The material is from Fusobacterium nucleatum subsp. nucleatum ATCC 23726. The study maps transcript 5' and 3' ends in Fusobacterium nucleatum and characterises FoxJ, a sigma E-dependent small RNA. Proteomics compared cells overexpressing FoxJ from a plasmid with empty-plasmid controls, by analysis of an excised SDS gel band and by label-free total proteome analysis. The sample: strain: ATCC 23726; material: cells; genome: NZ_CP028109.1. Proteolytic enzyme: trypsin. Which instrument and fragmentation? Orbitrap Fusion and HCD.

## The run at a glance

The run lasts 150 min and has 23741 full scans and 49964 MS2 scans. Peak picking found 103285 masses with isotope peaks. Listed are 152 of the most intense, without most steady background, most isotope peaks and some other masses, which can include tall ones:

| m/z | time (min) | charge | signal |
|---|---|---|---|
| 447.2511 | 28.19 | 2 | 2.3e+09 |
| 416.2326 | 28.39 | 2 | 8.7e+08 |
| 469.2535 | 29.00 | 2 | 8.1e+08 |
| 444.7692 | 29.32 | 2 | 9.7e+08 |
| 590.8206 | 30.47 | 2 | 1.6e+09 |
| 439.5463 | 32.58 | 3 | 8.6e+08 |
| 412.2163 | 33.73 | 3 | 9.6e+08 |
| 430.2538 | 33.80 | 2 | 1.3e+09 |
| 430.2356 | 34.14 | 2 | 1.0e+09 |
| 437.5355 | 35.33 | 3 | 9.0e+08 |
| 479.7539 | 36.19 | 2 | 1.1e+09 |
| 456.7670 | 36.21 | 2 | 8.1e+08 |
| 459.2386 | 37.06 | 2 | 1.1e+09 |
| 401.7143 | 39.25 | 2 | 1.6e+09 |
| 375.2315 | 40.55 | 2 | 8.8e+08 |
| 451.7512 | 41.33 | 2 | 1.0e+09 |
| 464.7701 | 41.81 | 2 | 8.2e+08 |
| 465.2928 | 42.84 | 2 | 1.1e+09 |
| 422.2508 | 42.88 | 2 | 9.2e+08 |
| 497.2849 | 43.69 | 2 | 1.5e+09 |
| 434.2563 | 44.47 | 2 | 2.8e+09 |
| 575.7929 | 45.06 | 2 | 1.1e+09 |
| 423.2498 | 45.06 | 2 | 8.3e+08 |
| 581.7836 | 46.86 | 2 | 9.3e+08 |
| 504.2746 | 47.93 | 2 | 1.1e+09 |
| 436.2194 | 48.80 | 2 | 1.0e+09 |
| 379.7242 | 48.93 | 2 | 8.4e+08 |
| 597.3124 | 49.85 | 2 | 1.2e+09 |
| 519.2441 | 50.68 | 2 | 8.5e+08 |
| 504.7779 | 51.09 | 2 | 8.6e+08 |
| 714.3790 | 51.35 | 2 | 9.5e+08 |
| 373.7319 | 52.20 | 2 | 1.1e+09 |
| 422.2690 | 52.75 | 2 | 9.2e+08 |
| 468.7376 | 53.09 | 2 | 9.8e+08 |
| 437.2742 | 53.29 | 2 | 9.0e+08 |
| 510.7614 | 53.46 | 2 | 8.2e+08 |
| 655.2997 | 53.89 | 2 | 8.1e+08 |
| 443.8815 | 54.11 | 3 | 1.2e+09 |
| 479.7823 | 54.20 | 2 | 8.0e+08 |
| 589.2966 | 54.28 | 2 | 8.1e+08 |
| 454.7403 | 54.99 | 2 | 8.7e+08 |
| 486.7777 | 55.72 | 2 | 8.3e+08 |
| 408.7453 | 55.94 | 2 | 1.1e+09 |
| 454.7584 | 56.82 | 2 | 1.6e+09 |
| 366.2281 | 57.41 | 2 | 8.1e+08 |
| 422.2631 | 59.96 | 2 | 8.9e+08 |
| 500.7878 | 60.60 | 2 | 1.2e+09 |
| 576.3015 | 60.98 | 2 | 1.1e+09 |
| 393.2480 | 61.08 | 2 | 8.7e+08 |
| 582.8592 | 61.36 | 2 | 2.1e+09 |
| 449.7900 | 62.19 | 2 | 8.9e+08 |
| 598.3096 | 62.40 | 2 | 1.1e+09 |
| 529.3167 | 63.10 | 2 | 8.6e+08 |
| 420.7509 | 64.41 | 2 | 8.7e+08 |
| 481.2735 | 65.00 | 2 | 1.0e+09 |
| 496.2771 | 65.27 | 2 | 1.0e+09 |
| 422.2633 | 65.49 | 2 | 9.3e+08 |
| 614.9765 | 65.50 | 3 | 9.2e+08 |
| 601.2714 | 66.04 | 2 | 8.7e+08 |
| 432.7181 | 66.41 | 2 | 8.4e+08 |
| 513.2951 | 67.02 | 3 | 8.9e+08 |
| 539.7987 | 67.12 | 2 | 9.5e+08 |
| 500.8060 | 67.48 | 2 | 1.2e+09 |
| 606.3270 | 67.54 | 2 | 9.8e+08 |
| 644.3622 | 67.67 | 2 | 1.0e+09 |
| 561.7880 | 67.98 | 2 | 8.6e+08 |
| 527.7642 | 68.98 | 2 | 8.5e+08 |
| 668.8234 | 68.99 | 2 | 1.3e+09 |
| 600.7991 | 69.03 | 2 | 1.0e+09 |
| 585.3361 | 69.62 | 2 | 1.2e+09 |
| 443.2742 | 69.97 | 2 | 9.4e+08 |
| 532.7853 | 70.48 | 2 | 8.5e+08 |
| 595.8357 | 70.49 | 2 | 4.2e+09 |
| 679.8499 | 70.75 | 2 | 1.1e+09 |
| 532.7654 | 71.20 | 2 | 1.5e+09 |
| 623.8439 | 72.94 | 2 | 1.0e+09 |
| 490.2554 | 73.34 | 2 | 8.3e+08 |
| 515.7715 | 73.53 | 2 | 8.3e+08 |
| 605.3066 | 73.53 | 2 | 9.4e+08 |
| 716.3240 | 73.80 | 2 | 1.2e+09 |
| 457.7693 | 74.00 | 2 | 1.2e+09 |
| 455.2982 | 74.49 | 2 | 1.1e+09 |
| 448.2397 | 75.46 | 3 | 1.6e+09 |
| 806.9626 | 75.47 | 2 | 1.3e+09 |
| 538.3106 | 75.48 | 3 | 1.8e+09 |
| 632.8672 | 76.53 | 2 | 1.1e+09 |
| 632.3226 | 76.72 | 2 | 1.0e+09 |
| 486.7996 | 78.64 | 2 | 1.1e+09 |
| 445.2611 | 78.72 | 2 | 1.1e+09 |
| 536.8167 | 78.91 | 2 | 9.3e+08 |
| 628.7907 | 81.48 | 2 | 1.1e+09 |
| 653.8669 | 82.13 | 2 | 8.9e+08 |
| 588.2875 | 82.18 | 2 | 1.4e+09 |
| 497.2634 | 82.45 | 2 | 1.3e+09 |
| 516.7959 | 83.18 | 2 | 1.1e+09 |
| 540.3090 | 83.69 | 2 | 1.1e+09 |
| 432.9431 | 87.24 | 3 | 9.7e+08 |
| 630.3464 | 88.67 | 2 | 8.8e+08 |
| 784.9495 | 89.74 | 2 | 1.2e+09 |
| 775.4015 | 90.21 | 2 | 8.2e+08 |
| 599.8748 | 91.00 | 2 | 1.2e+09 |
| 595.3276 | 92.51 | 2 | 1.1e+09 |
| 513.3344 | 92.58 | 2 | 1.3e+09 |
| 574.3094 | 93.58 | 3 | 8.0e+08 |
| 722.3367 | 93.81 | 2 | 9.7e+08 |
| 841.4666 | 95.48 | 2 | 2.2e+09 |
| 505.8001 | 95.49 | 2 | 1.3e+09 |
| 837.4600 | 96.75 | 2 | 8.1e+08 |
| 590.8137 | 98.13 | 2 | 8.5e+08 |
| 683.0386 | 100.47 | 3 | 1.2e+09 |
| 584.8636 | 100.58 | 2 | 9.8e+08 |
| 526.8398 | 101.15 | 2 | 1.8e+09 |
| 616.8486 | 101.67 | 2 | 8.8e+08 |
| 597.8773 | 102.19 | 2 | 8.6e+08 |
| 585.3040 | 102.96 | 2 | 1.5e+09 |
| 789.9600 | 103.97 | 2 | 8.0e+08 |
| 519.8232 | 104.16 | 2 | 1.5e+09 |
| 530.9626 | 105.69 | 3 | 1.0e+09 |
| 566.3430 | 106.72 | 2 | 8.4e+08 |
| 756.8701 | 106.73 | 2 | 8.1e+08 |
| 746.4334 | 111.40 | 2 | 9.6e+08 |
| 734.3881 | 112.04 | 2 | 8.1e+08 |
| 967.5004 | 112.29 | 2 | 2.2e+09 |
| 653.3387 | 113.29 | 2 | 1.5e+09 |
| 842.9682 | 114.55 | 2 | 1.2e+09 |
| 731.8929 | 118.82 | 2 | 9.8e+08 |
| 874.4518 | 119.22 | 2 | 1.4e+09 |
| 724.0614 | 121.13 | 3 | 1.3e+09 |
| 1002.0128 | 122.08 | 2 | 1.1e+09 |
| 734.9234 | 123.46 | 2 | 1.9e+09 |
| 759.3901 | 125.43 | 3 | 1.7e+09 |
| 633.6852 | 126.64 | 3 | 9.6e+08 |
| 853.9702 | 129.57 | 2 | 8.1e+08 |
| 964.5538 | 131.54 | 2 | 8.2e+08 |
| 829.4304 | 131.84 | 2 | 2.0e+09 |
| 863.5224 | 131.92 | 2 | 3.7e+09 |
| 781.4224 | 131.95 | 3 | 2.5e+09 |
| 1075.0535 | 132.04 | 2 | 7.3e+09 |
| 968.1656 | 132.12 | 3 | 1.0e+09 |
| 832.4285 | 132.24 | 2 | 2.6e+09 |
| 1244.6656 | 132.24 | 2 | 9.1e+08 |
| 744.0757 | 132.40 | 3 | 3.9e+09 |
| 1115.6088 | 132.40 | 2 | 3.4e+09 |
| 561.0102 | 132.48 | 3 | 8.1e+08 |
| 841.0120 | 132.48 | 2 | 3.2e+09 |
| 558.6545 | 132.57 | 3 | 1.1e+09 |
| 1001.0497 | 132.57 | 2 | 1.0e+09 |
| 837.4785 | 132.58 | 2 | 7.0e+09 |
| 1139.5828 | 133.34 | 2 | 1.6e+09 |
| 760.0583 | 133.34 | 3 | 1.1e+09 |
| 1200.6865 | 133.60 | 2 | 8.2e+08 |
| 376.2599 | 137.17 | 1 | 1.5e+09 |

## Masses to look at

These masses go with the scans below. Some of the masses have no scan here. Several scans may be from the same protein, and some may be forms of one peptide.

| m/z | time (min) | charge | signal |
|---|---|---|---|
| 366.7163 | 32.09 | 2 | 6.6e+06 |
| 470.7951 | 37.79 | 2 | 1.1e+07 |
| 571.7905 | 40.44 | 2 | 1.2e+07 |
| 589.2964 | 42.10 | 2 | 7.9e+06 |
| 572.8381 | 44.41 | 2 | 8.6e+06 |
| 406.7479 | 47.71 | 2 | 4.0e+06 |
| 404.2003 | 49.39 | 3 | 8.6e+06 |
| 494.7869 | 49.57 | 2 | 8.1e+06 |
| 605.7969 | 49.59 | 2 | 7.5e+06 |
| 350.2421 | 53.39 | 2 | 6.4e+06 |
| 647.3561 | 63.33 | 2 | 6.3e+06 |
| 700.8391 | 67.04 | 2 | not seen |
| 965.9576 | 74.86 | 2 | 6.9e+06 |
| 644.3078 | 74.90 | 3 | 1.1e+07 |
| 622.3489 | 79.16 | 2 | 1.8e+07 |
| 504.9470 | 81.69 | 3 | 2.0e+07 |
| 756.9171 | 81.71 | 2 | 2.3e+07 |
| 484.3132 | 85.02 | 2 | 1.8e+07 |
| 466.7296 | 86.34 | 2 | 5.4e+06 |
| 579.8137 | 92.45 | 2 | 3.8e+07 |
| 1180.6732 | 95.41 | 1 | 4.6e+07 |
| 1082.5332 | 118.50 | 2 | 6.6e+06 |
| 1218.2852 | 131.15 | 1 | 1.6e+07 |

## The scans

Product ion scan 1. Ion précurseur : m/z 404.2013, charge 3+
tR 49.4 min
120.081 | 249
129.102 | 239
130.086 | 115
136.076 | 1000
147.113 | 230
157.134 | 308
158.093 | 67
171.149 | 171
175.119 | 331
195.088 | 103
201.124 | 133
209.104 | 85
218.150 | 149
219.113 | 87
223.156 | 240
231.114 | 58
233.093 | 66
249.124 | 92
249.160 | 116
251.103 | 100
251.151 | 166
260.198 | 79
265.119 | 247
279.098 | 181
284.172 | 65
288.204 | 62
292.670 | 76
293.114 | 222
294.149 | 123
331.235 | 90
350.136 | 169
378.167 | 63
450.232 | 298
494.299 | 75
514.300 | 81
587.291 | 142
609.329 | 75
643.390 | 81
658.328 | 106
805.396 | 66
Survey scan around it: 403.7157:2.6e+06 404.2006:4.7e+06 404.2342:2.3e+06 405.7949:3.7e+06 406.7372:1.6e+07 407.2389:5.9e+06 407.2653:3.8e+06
Shortlist: {"LYEFAHSTSR": "very high"}
Assigned peaks:
Imm-Y	136.076
y1	175.119
y4	450.232
Imm-F	120.081
y5	587.291
y5²⁺	294.149
a2	249.160
y6	658.328
y1-NH3	158.093
y7	805.396

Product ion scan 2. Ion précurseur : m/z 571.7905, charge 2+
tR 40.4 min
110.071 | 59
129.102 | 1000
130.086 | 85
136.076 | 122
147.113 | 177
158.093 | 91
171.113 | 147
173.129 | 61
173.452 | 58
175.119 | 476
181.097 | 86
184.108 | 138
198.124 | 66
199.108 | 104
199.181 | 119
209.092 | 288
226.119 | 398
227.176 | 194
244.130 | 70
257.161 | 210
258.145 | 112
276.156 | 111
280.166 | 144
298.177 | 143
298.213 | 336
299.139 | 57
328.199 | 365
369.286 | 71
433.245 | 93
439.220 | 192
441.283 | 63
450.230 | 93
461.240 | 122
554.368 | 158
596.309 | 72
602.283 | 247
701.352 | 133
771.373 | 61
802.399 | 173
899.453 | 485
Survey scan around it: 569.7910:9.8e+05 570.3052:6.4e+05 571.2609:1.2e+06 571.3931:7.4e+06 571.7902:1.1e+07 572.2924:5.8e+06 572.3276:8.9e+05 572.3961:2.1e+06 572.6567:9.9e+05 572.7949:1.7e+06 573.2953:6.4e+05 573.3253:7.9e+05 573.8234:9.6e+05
Shortlist: {"DKPTVYYEK": "very high"}
Assigned peaks:
y1-H2O	129.102
y7	899.453
b2-H2O	226.119
y4	602.283
y3	439.220
y1	147.113
y6	802.399
PTV-H2O internal	280.166
PTV internal	298.177
y5	701.352
PTVY internal	461.240
Imm-Y	136.076
y2-H2O	258.145
y2	276.156
y7²⁺	450.230
y1-NH3	130.086
b2	244.130

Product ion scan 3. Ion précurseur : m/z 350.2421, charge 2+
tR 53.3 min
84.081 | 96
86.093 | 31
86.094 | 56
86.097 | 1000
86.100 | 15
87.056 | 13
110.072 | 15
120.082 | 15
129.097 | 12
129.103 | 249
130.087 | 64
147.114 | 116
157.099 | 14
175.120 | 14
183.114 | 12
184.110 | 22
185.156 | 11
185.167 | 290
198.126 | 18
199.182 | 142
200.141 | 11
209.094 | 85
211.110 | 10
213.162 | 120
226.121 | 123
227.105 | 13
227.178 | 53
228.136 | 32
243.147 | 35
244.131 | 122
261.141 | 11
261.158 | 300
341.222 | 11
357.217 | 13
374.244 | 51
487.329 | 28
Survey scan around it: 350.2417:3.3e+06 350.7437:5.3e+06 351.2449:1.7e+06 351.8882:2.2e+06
Shortlist: {"VILIGGK": "high"}
Assigned peaks:
Imm-L/I	86.097
y3	261.158
a2	185.167
y1-H2O	129.103
IL-CO internal	199.182
y3-NH3	244.131
b2	213.162
y1	147.114
Imm-K-NH3	84.081
y1-NH3	130.087
IL internal	227.178
y4	374.244
y3-H2O	243.147
IGG internal	228.136
y5	487.329
y4-NH3	357.217
LIGG internal	341.222

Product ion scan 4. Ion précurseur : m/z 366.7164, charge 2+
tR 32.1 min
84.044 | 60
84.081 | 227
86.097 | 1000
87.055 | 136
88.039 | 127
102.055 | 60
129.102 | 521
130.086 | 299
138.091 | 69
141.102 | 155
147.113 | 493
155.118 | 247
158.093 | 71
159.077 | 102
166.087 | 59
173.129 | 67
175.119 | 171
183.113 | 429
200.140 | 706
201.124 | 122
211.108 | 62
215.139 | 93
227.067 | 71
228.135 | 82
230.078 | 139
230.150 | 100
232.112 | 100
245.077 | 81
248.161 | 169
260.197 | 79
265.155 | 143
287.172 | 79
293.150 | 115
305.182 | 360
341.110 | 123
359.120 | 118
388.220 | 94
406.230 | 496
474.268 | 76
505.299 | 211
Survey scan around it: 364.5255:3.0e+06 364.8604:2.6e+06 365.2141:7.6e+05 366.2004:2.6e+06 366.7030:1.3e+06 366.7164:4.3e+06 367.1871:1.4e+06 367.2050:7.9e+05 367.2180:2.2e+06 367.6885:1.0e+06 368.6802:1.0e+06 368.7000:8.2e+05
Shortlist: {"NLVTGTK": "very high"}
Assigned peaks:
Imm-L/I	86.097
a2	200.140
y1-H2O	129.102
y4	406.230
y1	147.113
VT-H2O internal	183.113
y3	305.182
y1-NH3	130.086
Imm-K-NH3	84.081
y5	505.299
y2	248.161
a1	87.055
VT internal	201.124
TG internal	159.077
y2-H2O	230.150
y4-H2O	388.220
b2	228.135
y3-H2O	287.172
VT-CO internal	173.129
b2-NH3	211.108

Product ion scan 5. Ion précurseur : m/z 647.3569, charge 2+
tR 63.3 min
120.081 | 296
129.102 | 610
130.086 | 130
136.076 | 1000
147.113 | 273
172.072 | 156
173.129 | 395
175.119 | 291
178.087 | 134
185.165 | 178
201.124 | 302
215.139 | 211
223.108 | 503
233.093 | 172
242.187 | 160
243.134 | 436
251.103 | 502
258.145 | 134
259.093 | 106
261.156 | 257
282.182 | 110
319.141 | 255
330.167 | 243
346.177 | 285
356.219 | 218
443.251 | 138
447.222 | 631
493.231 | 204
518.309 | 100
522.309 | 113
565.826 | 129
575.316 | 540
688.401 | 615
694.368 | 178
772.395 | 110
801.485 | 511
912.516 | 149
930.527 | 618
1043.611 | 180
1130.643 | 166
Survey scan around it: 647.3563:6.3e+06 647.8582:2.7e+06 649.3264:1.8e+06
Shortlist: {"YSIEIIKGENK": "very high"}
Assigned peaks:
Imm-Y	136.076
y4	447.222
y8	930.527
y6	688.401
y1-H2O	129.102
y5	575.316
y7	801.485
a2	223.108
b2	251.103
IE internal	243.134
SI-CO internal	173.129
SI internal	201.124
b3-H2O	346.177
y1	147.113
y2	261.156
SIE internal	330.167
IEI internal	356.219
IE-CO internal	215.139
b4	493.231
y9	1043.611
b2-H2O	233.093
y10	1130.643
IK internal	242.187
y8-H2O	912.516
SIEI internal	443.251
y1-NH3	130.086
y10²⁺	565.826
y9²⁺	522.309

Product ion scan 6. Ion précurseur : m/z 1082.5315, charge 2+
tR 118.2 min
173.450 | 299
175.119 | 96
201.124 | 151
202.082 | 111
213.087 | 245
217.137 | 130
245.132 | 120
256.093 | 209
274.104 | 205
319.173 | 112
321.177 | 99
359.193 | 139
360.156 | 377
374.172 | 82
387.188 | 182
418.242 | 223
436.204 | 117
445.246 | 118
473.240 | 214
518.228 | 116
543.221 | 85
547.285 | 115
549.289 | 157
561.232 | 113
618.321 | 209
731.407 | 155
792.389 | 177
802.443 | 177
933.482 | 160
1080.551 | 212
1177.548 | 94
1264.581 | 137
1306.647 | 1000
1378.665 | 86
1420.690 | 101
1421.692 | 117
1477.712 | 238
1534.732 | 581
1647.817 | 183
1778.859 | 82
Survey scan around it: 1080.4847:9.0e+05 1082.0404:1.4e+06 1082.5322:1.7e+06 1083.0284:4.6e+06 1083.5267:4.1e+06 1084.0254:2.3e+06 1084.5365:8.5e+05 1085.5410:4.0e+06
Shortlist: {"SNPDFIILSGVNDGWLDSSK": "high"}
Assigned peaks:
y7	792.389
y5	549.289
y12	1264.581
y4	436.204
b5	561.232
b2	202.082
y3	321.177
y11	1177.548
b5-H2O	543.221
Further peaks fit a co-eluting peptide: GTDIMLGGNPEFMALAEVGSR, charge 2, m/z 1083.02; its peaks: y1 175.119, b3 274.104, y3 319.173, b4 387.188, y4 418.242, b5 518.228, y5 547.285, y6 618.321, y7 731.407, y8 802.443, y9 933.482, y10 1080.551, y12 1306.647, y13 1420.690, y14 1477.712, y15 1534.732, y16 1647.817, y17 1778.859

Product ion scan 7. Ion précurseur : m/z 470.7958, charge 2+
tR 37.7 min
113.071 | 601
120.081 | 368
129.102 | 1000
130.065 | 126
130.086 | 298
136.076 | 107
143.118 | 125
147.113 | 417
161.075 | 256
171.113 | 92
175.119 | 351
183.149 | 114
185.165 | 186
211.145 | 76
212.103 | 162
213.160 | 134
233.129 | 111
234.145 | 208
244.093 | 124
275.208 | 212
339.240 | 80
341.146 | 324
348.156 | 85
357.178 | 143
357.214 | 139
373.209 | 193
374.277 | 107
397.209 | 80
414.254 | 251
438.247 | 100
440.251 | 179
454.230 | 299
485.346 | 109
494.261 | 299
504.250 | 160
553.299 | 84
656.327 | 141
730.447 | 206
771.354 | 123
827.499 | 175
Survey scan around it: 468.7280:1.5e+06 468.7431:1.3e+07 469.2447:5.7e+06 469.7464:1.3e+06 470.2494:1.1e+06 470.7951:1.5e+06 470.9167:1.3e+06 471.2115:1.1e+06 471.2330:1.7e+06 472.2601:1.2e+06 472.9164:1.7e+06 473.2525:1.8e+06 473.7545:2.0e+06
Shortlist: {"IPNEIVKK": "very high"}
Assigned peaks:
y1-H2O	129.102
y1	147.113
PNE internal	341.146
b4	454.230
y1-NH3	130.086
y7²⁺	414.254
y2	275.208
y6	730.447
y7	827.499
NEI internal	357.178
y6-NH3²⁺	357.214
a2	183.149
y3	374.277
PNEIV internal	553.299
b2	211.145

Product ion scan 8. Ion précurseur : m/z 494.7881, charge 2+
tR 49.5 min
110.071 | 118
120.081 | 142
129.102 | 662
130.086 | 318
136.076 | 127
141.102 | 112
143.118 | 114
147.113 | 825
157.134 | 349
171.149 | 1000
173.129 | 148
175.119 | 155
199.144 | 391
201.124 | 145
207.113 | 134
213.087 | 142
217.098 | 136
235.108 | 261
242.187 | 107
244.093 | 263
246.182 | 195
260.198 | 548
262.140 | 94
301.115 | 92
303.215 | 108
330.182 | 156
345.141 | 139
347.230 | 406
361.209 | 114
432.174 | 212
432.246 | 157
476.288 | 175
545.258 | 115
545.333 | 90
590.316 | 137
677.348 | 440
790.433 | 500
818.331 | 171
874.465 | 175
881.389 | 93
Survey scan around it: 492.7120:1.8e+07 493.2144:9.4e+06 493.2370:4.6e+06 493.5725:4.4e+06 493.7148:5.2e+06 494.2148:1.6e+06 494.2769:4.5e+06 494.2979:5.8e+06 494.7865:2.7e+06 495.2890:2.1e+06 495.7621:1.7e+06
Shortlist: {"VVISTQDVK": "very high"}
Assigned peaks:
a2	171.149
y1	147.113
y1-H2O	129.102
y7	790.433
y6	677.348
b2	199.144
y1-NH3	130.086
QD internal	244.093
STQD internal	432.174
y2	246.182
IS-CO internal	173.129
IS internal	201.124
TQD internal	345.141
y5	590.316
y3	361.209

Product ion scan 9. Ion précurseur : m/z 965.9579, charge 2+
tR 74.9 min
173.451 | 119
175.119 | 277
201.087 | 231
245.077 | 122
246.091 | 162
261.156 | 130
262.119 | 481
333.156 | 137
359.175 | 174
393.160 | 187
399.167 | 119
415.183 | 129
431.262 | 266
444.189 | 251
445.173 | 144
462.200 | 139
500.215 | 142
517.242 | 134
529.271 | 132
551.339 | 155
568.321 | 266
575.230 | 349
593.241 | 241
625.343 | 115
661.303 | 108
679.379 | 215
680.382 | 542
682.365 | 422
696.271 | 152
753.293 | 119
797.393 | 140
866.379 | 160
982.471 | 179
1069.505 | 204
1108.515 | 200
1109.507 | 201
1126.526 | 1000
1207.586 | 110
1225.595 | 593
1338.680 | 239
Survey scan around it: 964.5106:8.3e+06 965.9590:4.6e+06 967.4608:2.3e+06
Shortlist: {"EAFNMLVGSGQDGGHGLNK": "very high"}
Assigned peaks:
y12	1126.526
y13	1225.595
FN internal	262.119
y7	682.365
b5-H2O	575.230
y4	431.262
y5	568.321
b4-H2O	444.189
b5	593.241
y14	1338.680
b2	201.087
y11	1069.505
y12-NH3	1109.507
y12-H2O	1108.515
FNM internal	393.160
y10	982.471
NML internal	359.175
NM internal	246.091
b4-NH3	445.173
y8	797.393
b4	462.200
AFN internal	333.156
y2	261.156
y6	625.343
y13-H2O	1207.586

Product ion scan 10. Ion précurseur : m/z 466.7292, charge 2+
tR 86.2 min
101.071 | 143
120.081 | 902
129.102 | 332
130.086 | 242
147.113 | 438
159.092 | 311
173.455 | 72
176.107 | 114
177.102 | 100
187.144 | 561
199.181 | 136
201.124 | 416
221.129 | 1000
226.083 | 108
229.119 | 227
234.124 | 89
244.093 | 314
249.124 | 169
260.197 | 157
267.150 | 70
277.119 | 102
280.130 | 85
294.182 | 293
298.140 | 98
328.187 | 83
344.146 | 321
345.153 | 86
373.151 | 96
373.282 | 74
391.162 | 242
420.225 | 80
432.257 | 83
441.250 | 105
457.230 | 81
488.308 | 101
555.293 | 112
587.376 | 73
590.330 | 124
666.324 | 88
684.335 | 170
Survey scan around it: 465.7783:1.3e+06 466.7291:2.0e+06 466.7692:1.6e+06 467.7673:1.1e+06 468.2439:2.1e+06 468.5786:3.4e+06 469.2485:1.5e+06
Shortlist: {"TFENFFK": "very high"}
Assigned peaks:
a2	221.129
Imm-F	120.081
y1	147.113
y1-H2O	129.102
EN internal	244.093
y2	294.182
y1-NH3	130.086
FEN internal	391.162
y5	684.335
b2	249.124
y4	555.293
EN-H2O internal	226.083
y3	441.250
FE internal	277.119
FEN-H2O internal	373.151
y5-H2O	666.324

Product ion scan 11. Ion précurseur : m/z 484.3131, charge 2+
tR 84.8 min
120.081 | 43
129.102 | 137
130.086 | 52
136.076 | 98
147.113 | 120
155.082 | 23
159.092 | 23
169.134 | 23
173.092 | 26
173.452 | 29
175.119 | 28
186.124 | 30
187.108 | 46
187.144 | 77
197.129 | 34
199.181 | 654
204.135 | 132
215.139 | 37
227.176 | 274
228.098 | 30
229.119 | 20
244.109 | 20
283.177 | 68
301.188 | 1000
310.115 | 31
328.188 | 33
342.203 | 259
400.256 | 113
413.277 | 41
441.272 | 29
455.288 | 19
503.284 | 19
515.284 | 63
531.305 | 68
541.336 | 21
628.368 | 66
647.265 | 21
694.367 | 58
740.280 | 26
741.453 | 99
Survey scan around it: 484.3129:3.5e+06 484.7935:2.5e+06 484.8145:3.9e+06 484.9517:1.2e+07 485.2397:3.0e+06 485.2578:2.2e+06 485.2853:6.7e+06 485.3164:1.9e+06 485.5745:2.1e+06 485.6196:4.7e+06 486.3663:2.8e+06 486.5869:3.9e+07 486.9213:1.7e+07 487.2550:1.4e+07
Shortlist: {"IILIDVPGK": "very high"}
Assigned peaks:
y3	301.188
a2	199.181
b2	227.176
LID internal	342.203
y1-H2O	129.102
y2	204.135
y1	147.113
y4	400.256
y7	741.453
y3-H2O	283.177
y6	628.368
y5	515.284
y1-NH3	130.086
y2-NH3	187.108
VP internal	197.129
IDV internal	328.188
y2-H2O	186.124
LIDV internal	441.272
PG internal	155.082
VP-CO internal	169.134
ID internal	229.119
ILID internal	455.288

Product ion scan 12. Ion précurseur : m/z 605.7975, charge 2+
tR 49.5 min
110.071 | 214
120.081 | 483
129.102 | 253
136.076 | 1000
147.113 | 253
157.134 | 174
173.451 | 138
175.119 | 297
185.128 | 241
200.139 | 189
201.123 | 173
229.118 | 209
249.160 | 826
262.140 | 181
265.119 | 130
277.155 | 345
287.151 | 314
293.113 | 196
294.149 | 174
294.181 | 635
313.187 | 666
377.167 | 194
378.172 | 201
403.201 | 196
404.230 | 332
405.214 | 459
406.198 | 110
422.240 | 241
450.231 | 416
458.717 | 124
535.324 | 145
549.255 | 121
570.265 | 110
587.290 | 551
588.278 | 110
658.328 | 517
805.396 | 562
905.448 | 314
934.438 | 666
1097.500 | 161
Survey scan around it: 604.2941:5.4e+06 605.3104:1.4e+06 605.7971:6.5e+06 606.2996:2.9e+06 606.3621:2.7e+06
Same neutral mass as scan 1, at another charge and at about the same time. Shared peaks include scan 1's y1, y4, y5, y5²⁺, y6 and y7.
Shortlist: {"LYEFAHSTSR": "very high"}
Assigned peaks:
Imm-Y	136.076
a2	249.160
y8	934.438
y7	805.396
y5	587.290
y6	658.328
Imm-F	120.081
y4	450.231
b2	277.155
y1	175.119
Imm-H	110.071
y7²⁺	403.201
YE internal	293.113
y5²⁺	294.149
y9	1097.500
YE-CO internal	265.119
y8-H2O²⁺	458.717
y9²⁺	549.255
y5-NH3	570.265
b3	406.198

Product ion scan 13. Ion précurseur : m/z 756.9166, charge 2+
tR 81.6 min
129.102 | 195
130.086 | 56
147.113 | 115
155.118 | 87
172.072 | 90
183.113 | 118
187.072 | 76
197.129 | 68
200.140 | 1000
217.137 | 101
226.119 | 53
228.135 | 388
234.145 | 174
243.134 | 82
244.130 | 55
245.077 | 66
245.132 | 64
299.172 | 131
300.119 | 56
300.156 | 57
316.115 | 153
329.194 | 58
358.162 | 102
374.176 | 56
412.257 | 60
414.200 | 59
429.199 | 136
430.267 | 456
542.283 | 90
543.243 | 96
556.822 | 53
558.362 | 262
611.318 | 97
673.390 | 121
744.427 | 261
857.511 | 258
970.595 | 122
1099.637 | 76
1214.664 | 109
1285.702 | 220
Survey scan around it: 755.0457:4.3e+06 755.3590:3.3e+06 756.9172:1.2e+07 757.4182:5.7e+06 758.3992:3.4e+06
Shortlist: {"NIADELLADKPVSK": "very high"}
Assigned peaks:
a2	200.140
y4	430.267
b2	228.135
y5	558.362
y7	744.427
y8	857.511
y12	1285.702
y1-H2O	129.102
y2	234.145
ADE internal	316.115
IADE internal	429.199
b3	299.172
y9	970.595
y6	673.390
y1	147.113
y11	1214.664
DEL internal	358.162
b5	543.243
b10²⁺	542.283
EL internal	243.134
AD internal	187.072
y10	1099.637
PV internal	197.129
DE internal	245.077
y4-H2O	412.257
b4	414.200
IAD internal	300.156
y1-NH3	130.086
DK internal	244.130

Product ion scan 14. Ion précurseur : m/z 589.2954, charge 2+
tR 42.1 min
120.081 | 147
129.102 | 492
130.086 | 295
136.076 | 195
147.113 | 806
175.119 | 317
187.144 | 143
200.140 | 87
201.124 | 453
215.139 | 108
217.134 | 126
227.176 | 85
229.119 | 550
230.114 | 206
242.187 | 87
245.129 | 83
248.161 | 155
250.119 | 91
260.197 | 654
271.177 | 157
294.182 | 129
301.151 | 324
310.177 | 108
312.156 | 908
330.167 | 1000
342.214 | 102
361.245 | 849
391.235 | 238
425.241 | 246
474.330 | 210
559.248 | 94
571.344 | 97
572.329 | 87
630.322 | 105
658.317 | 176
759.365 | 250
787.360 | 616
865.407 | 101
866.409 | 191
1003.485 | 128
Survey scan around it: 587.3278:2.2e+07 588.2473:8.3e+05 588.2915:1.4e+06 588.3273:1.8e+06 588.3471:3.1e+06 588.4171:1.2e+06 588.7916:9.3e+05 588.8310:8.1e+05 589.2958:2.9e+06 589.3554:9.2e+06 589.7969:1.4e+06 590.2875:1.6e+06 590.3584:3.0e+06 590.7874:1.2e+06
Shortlist: {"REEGSVEPFK": "very high"}
Assigned peaks:
y1	147.113
b7	787.360
y1-H2O	129.102
y1-NH3	130.086
a7	759.365
y3	391.235
b8-H2O	866.409
b6	658.317
Imm-F	120.081
y2	294.182
y9-H2O	1003.485
y5²⁺	310.177
a6	630.322
b5	559.248

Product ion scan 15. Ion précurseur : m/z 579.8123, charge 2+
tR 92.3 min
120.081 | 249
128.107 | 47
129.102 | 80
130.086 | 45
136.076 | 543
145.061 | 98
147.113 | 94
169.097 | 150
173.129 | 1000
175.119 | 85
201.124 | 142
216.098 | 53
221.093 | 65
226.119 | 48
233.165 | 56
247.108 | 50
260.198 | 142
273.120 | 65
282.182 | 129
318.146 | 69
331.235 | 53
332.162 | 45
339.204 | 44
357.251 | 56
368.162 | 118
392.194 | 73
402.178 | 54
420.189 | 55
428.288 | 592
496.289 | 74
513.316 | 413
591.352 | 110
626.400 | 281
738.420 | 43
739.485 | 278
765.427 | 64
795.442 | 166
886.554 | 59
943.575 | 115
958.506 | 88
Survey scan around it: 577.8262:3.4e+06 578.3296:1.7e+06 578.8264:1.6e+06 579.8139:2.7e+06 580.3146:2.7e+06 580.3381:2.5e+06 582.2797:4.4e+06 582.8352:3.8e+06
Shortlist: {"SIYGFYPALK": "very high"}
Assigned peaks:
a2	173.129
y4	428.288
Imm-Y	136.076
Imm-F	120.081
y7	795.442
PA internal	169.097
b2	201.124
y2	260.198
PAL internal	282.182
YGF internal	368.162
y5	591.352
y1	147.113
y8	958.506
y1-H2O	129.102
YG internal	221.093
y3	331.235
YPA internal	332.162
y1-NH3	130.086
y6	738.420

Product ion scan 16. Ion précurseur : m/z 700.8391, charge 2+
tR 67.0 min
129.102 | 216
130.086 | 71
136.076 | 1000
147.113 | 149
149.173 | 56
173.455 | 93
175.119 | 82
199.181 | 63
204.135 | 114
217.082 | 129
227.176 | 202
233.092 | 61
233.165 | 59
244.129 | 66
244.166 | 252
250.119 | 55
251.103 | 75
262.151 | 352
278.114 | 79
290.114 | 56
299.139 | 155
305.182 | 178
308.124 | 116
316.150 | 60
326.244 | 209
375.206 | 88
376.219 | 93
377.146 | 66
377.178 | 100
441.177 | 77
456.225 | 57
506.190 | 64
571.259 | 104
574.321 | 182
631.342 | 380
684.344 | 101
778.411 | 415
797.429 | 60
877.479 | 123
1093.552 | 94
Shortlist: {"SGYSEVFGPTATGK": "very high"}
Assigned peaks:
Imm-Y	136.076
y8	778.411
y7	631.342
y1-H2O	129.102
y6	574.321
y3	305.182
y1	147.113
SE internal	217.082
y9	877.479
b3	308.124
y2	204.135
y11	1093.552
y4	376.219
YS internal	251.103
y1-NH3	130.086
b4-H2O	377.146
b5-H2O	506.190
YS-H2O internal	233.092
SEV internal	316.150
b3-H2O	290.114

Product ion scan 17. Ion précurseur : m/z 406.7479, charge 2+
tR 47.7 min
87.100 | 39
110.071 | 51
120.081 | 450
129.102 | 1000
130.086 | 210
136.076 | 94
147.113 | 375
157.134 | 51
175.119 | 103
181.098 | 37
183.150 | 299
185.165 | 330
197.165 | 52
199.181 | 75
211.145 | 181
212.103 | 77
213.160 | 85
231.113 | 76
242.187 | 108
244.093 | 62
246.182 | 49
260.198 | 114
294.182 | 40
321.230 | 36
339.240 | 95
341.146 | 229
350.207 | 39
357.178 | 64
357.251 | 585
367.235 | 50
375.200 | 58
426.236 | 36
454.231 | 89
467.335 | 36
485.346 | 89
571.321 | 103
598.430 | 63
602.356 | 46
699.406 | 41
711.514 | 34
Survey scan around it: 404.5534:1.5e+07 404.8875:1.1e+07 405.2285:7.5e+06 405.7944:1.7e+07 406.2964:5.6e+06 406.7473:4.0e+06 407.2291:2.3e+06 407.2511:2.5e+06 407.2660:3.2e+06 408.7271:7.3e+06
Relative to scan 7, this peptide measures about 128.10 Da lighter. The peaks in common include that scan's b2, b4 and y1. Moved by the same mass, divided by the ion's charge: that scan's y3 to 246.182 (y2 here), y6 to 602.356 (y5 here), y7 to 699.406 (y6 here), y7²⁺ to 350.207 (y6²⁺ here).
Shortlist: {"IPNEIVK": "moderate"}
Assigned peaks:
y1-H2O	129.102
y1	147.113
a2	183.150
PNE internal	341.146
y1-NH3	130.086
b2	211.145
b4	454.231
NEI internal	357.178
y2	246.182
y5	602.356
y6	699.406
y6²⁺	350.207
a4	426.236

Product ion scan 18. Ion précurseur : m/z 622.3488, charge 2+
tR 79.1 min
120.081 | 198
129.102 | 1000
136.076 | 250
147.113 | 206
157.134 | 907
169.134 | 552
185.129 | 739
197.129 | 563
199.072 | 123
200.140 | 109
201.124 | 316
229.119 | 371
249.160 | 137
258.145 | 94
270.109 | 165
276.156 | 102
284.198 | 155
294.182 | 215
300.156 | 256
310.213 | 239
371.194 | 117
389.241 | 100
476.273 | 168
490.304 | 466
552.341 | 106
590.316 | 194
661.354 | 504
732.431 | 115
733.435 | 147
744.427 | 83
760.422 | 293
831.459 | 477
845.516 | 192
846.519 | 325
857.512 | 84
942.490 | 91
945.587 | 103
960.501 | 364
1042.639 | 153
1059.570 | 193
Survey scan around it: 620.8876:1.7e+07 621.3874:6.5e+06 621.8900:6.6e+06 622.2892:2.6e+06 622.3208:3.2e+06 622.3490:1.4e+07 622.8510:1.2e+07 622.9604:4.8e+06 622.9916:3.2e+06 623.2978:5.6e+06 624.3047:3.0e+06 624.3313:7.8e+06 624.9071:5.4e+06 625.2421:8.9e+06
Shortlist: {"AIVEAVANSLEK": "very high"}
Assigned peaks:
y1-H2O	129.102
a2	157.134
b2	185.129
y6	661.354
y8	831.459
VE internal	229.119
y9	960.501
SL internal	201.124
y7	760.422
VEA internal	300.156
y1	147.113
y5	590.316
y10	1059.570
y4	476.273
b3	284.198
EAVA internal	371.194
y2	276.156
y3	389.241
y2-H2O	258.145
y9-H2O	942.490

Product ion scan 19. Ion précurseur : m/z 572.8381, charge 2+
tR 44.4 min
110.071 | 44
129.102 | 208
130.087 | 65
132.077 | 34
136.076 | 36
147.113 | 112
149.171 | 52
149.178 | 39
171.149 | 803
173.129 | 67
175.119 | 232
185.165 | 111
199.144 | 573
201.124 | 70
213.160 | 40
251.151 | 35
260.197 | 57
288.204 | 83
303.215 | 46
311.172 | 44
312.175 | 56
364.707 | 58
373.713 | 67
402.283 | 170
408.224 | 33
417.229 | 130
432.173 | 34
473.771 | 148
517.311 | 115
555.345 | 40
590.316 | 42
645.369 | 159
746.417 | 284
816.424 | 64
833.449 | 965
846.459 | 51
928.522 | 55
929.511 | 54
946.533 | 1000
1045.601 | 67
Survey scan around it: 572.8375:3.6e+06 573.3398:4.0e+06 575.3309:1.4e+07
Relative to scan 8, the neutral mass is about 156.10 Da heavier. Shared peaks include that scan's b2. Moved by the same mass: that scan's y1 to 303.215 (y2 here), y2 to 402.283 (y3 here), y3 to 517.311 (y4 here), y5 to 746.417 (y6 here), y6 to 833.449 (y7 here).
Shortlist: {"VVISTQDVKR": "very high"}
Assigned peaks:
y8	946.533
y7	833.449
a2	171.149
b2	199.144
y6	746.417
y1	175.119
y3	402.283
y5	645.369
y8²⁺	473.771
y7²⁺	417.229
y4	517.311
VI-CO internal	185.165
IS internal	201.124
y6²⁺	373.713
IS-CO internal	173.129
y9	1045.601
y7-NH3	816.424
y6-H2O²⁺	364.707
y8-H2O	928.522
y8-NH3	929.511
y2	303.215
VI internal	213.160
STQD internal	432.173
y7-H2O²⁺	408.224

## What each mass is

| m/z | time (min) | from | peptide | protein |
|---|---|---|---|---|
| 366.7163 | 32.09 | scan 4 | NLVTGTK | FMN-binding domain protein (D5RDR9) |
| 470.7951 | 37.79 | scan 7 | IPNEIVKK | FMN-binding domain protein (D5RDR9) |
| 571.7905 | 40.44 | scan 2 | DKPTVYYEK | FMN-binding domain protein (D5RDR9) |
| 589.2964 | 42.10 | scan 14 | REEGSVEPFK | DUF5105 domain-containing protein (Q8RFK5) |
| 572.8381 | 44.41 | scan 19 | VVISTQDVKR | Uncharacterized protein (D5REG4) |
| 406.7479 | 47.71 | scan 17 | IPNEIVK (uncertain) | FMN-binding domain protein (D5RDR9), if the peptide is right |
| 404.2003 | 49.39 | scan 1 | LYEFAHSTSR | FMN-binding domain protein (D5RDR9) |
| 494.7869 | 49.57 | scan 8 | VVISTQDVK | Uncharacterized protein (D5REG4) |
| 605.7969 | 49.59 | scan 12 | LYEFAHSTSR | FMN-binding domain protein (D5RDR9) |
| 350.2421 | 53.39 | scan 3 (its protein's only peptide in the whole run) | VILIGGK | Glycosyltransferase family 9 protein (A0A323U1B9) (rests on one peptide) |
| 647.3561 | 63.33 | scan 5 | YSIEIIKGENK | Uncharacterized protein (D5REG4) |
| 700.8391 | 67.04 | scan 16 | SGYSEVFGPTATGK | FMN-binding domain protein (D5RDR9) |
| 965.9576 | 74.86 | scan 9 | EAFNMLVGSGQDGGHGLNK | FMN-binding domain protein (D5RDR9) |
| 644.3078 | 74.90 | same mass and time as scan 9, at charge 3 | EAFNMLVGSGQDGGHGLNK | FMN-binding domain protein (D5RDR9) |
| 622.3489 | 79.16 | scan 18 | AIVEAVANSLEK | FMN-binding domain protein (D5RDR9) |
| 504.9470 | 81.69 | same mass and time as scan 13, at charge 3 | NIADELLADKPVSK | FMN-binding domain protein (D5RDR9) |
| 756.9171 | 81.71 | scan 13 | NIADELLADKPVSK | FMN-binding domain protein (D5RDR9) |
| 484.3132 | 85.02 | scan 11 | IILIDVPGK | FMN-binding domain protein (D5RDR9) |
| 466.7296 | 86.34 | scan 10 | TFENFFK | DUF5105 domain-containing protein (Q8RFK5) |
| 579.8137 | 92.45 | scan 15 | SIYGFYPALK | FMN-binding domain protein (D5RDR9) |
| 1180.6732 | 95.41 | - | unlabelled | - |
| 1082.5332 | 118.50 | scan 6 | SNPDFIILSGVNDGWLDSSK | FMN-binding domain protein (D5RDR9) |
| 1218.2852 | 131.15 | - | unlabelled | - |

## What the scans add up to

- Scans 1, 2, 4, 6, 7, 9, 11, 12, 13, 15, 16 and 18: 11 peptides of FMN-binding domain protein (HMPREF0397_1354, D5RDR9). These scans cover residues 29-35, 79-86, 103-114, 190-208, 273-281, 328-350, 364-377, 391-410 and 436-455 of its 506 residues. Scan 17 may belong here too.
- Scans 5, 8 and 19: 3 peptides of Uncharacterized protein (HMPREF0397_1599, D5REG4). These scans cover residues 146-155 and 231-241 of its 265 residues.
- Scans 10 and 14: 2 peptides of DUF5105 domain-containing protein (FN0690, Q8RFK5). These scans cover residues 13-19 and 28-37 of its 154 residues.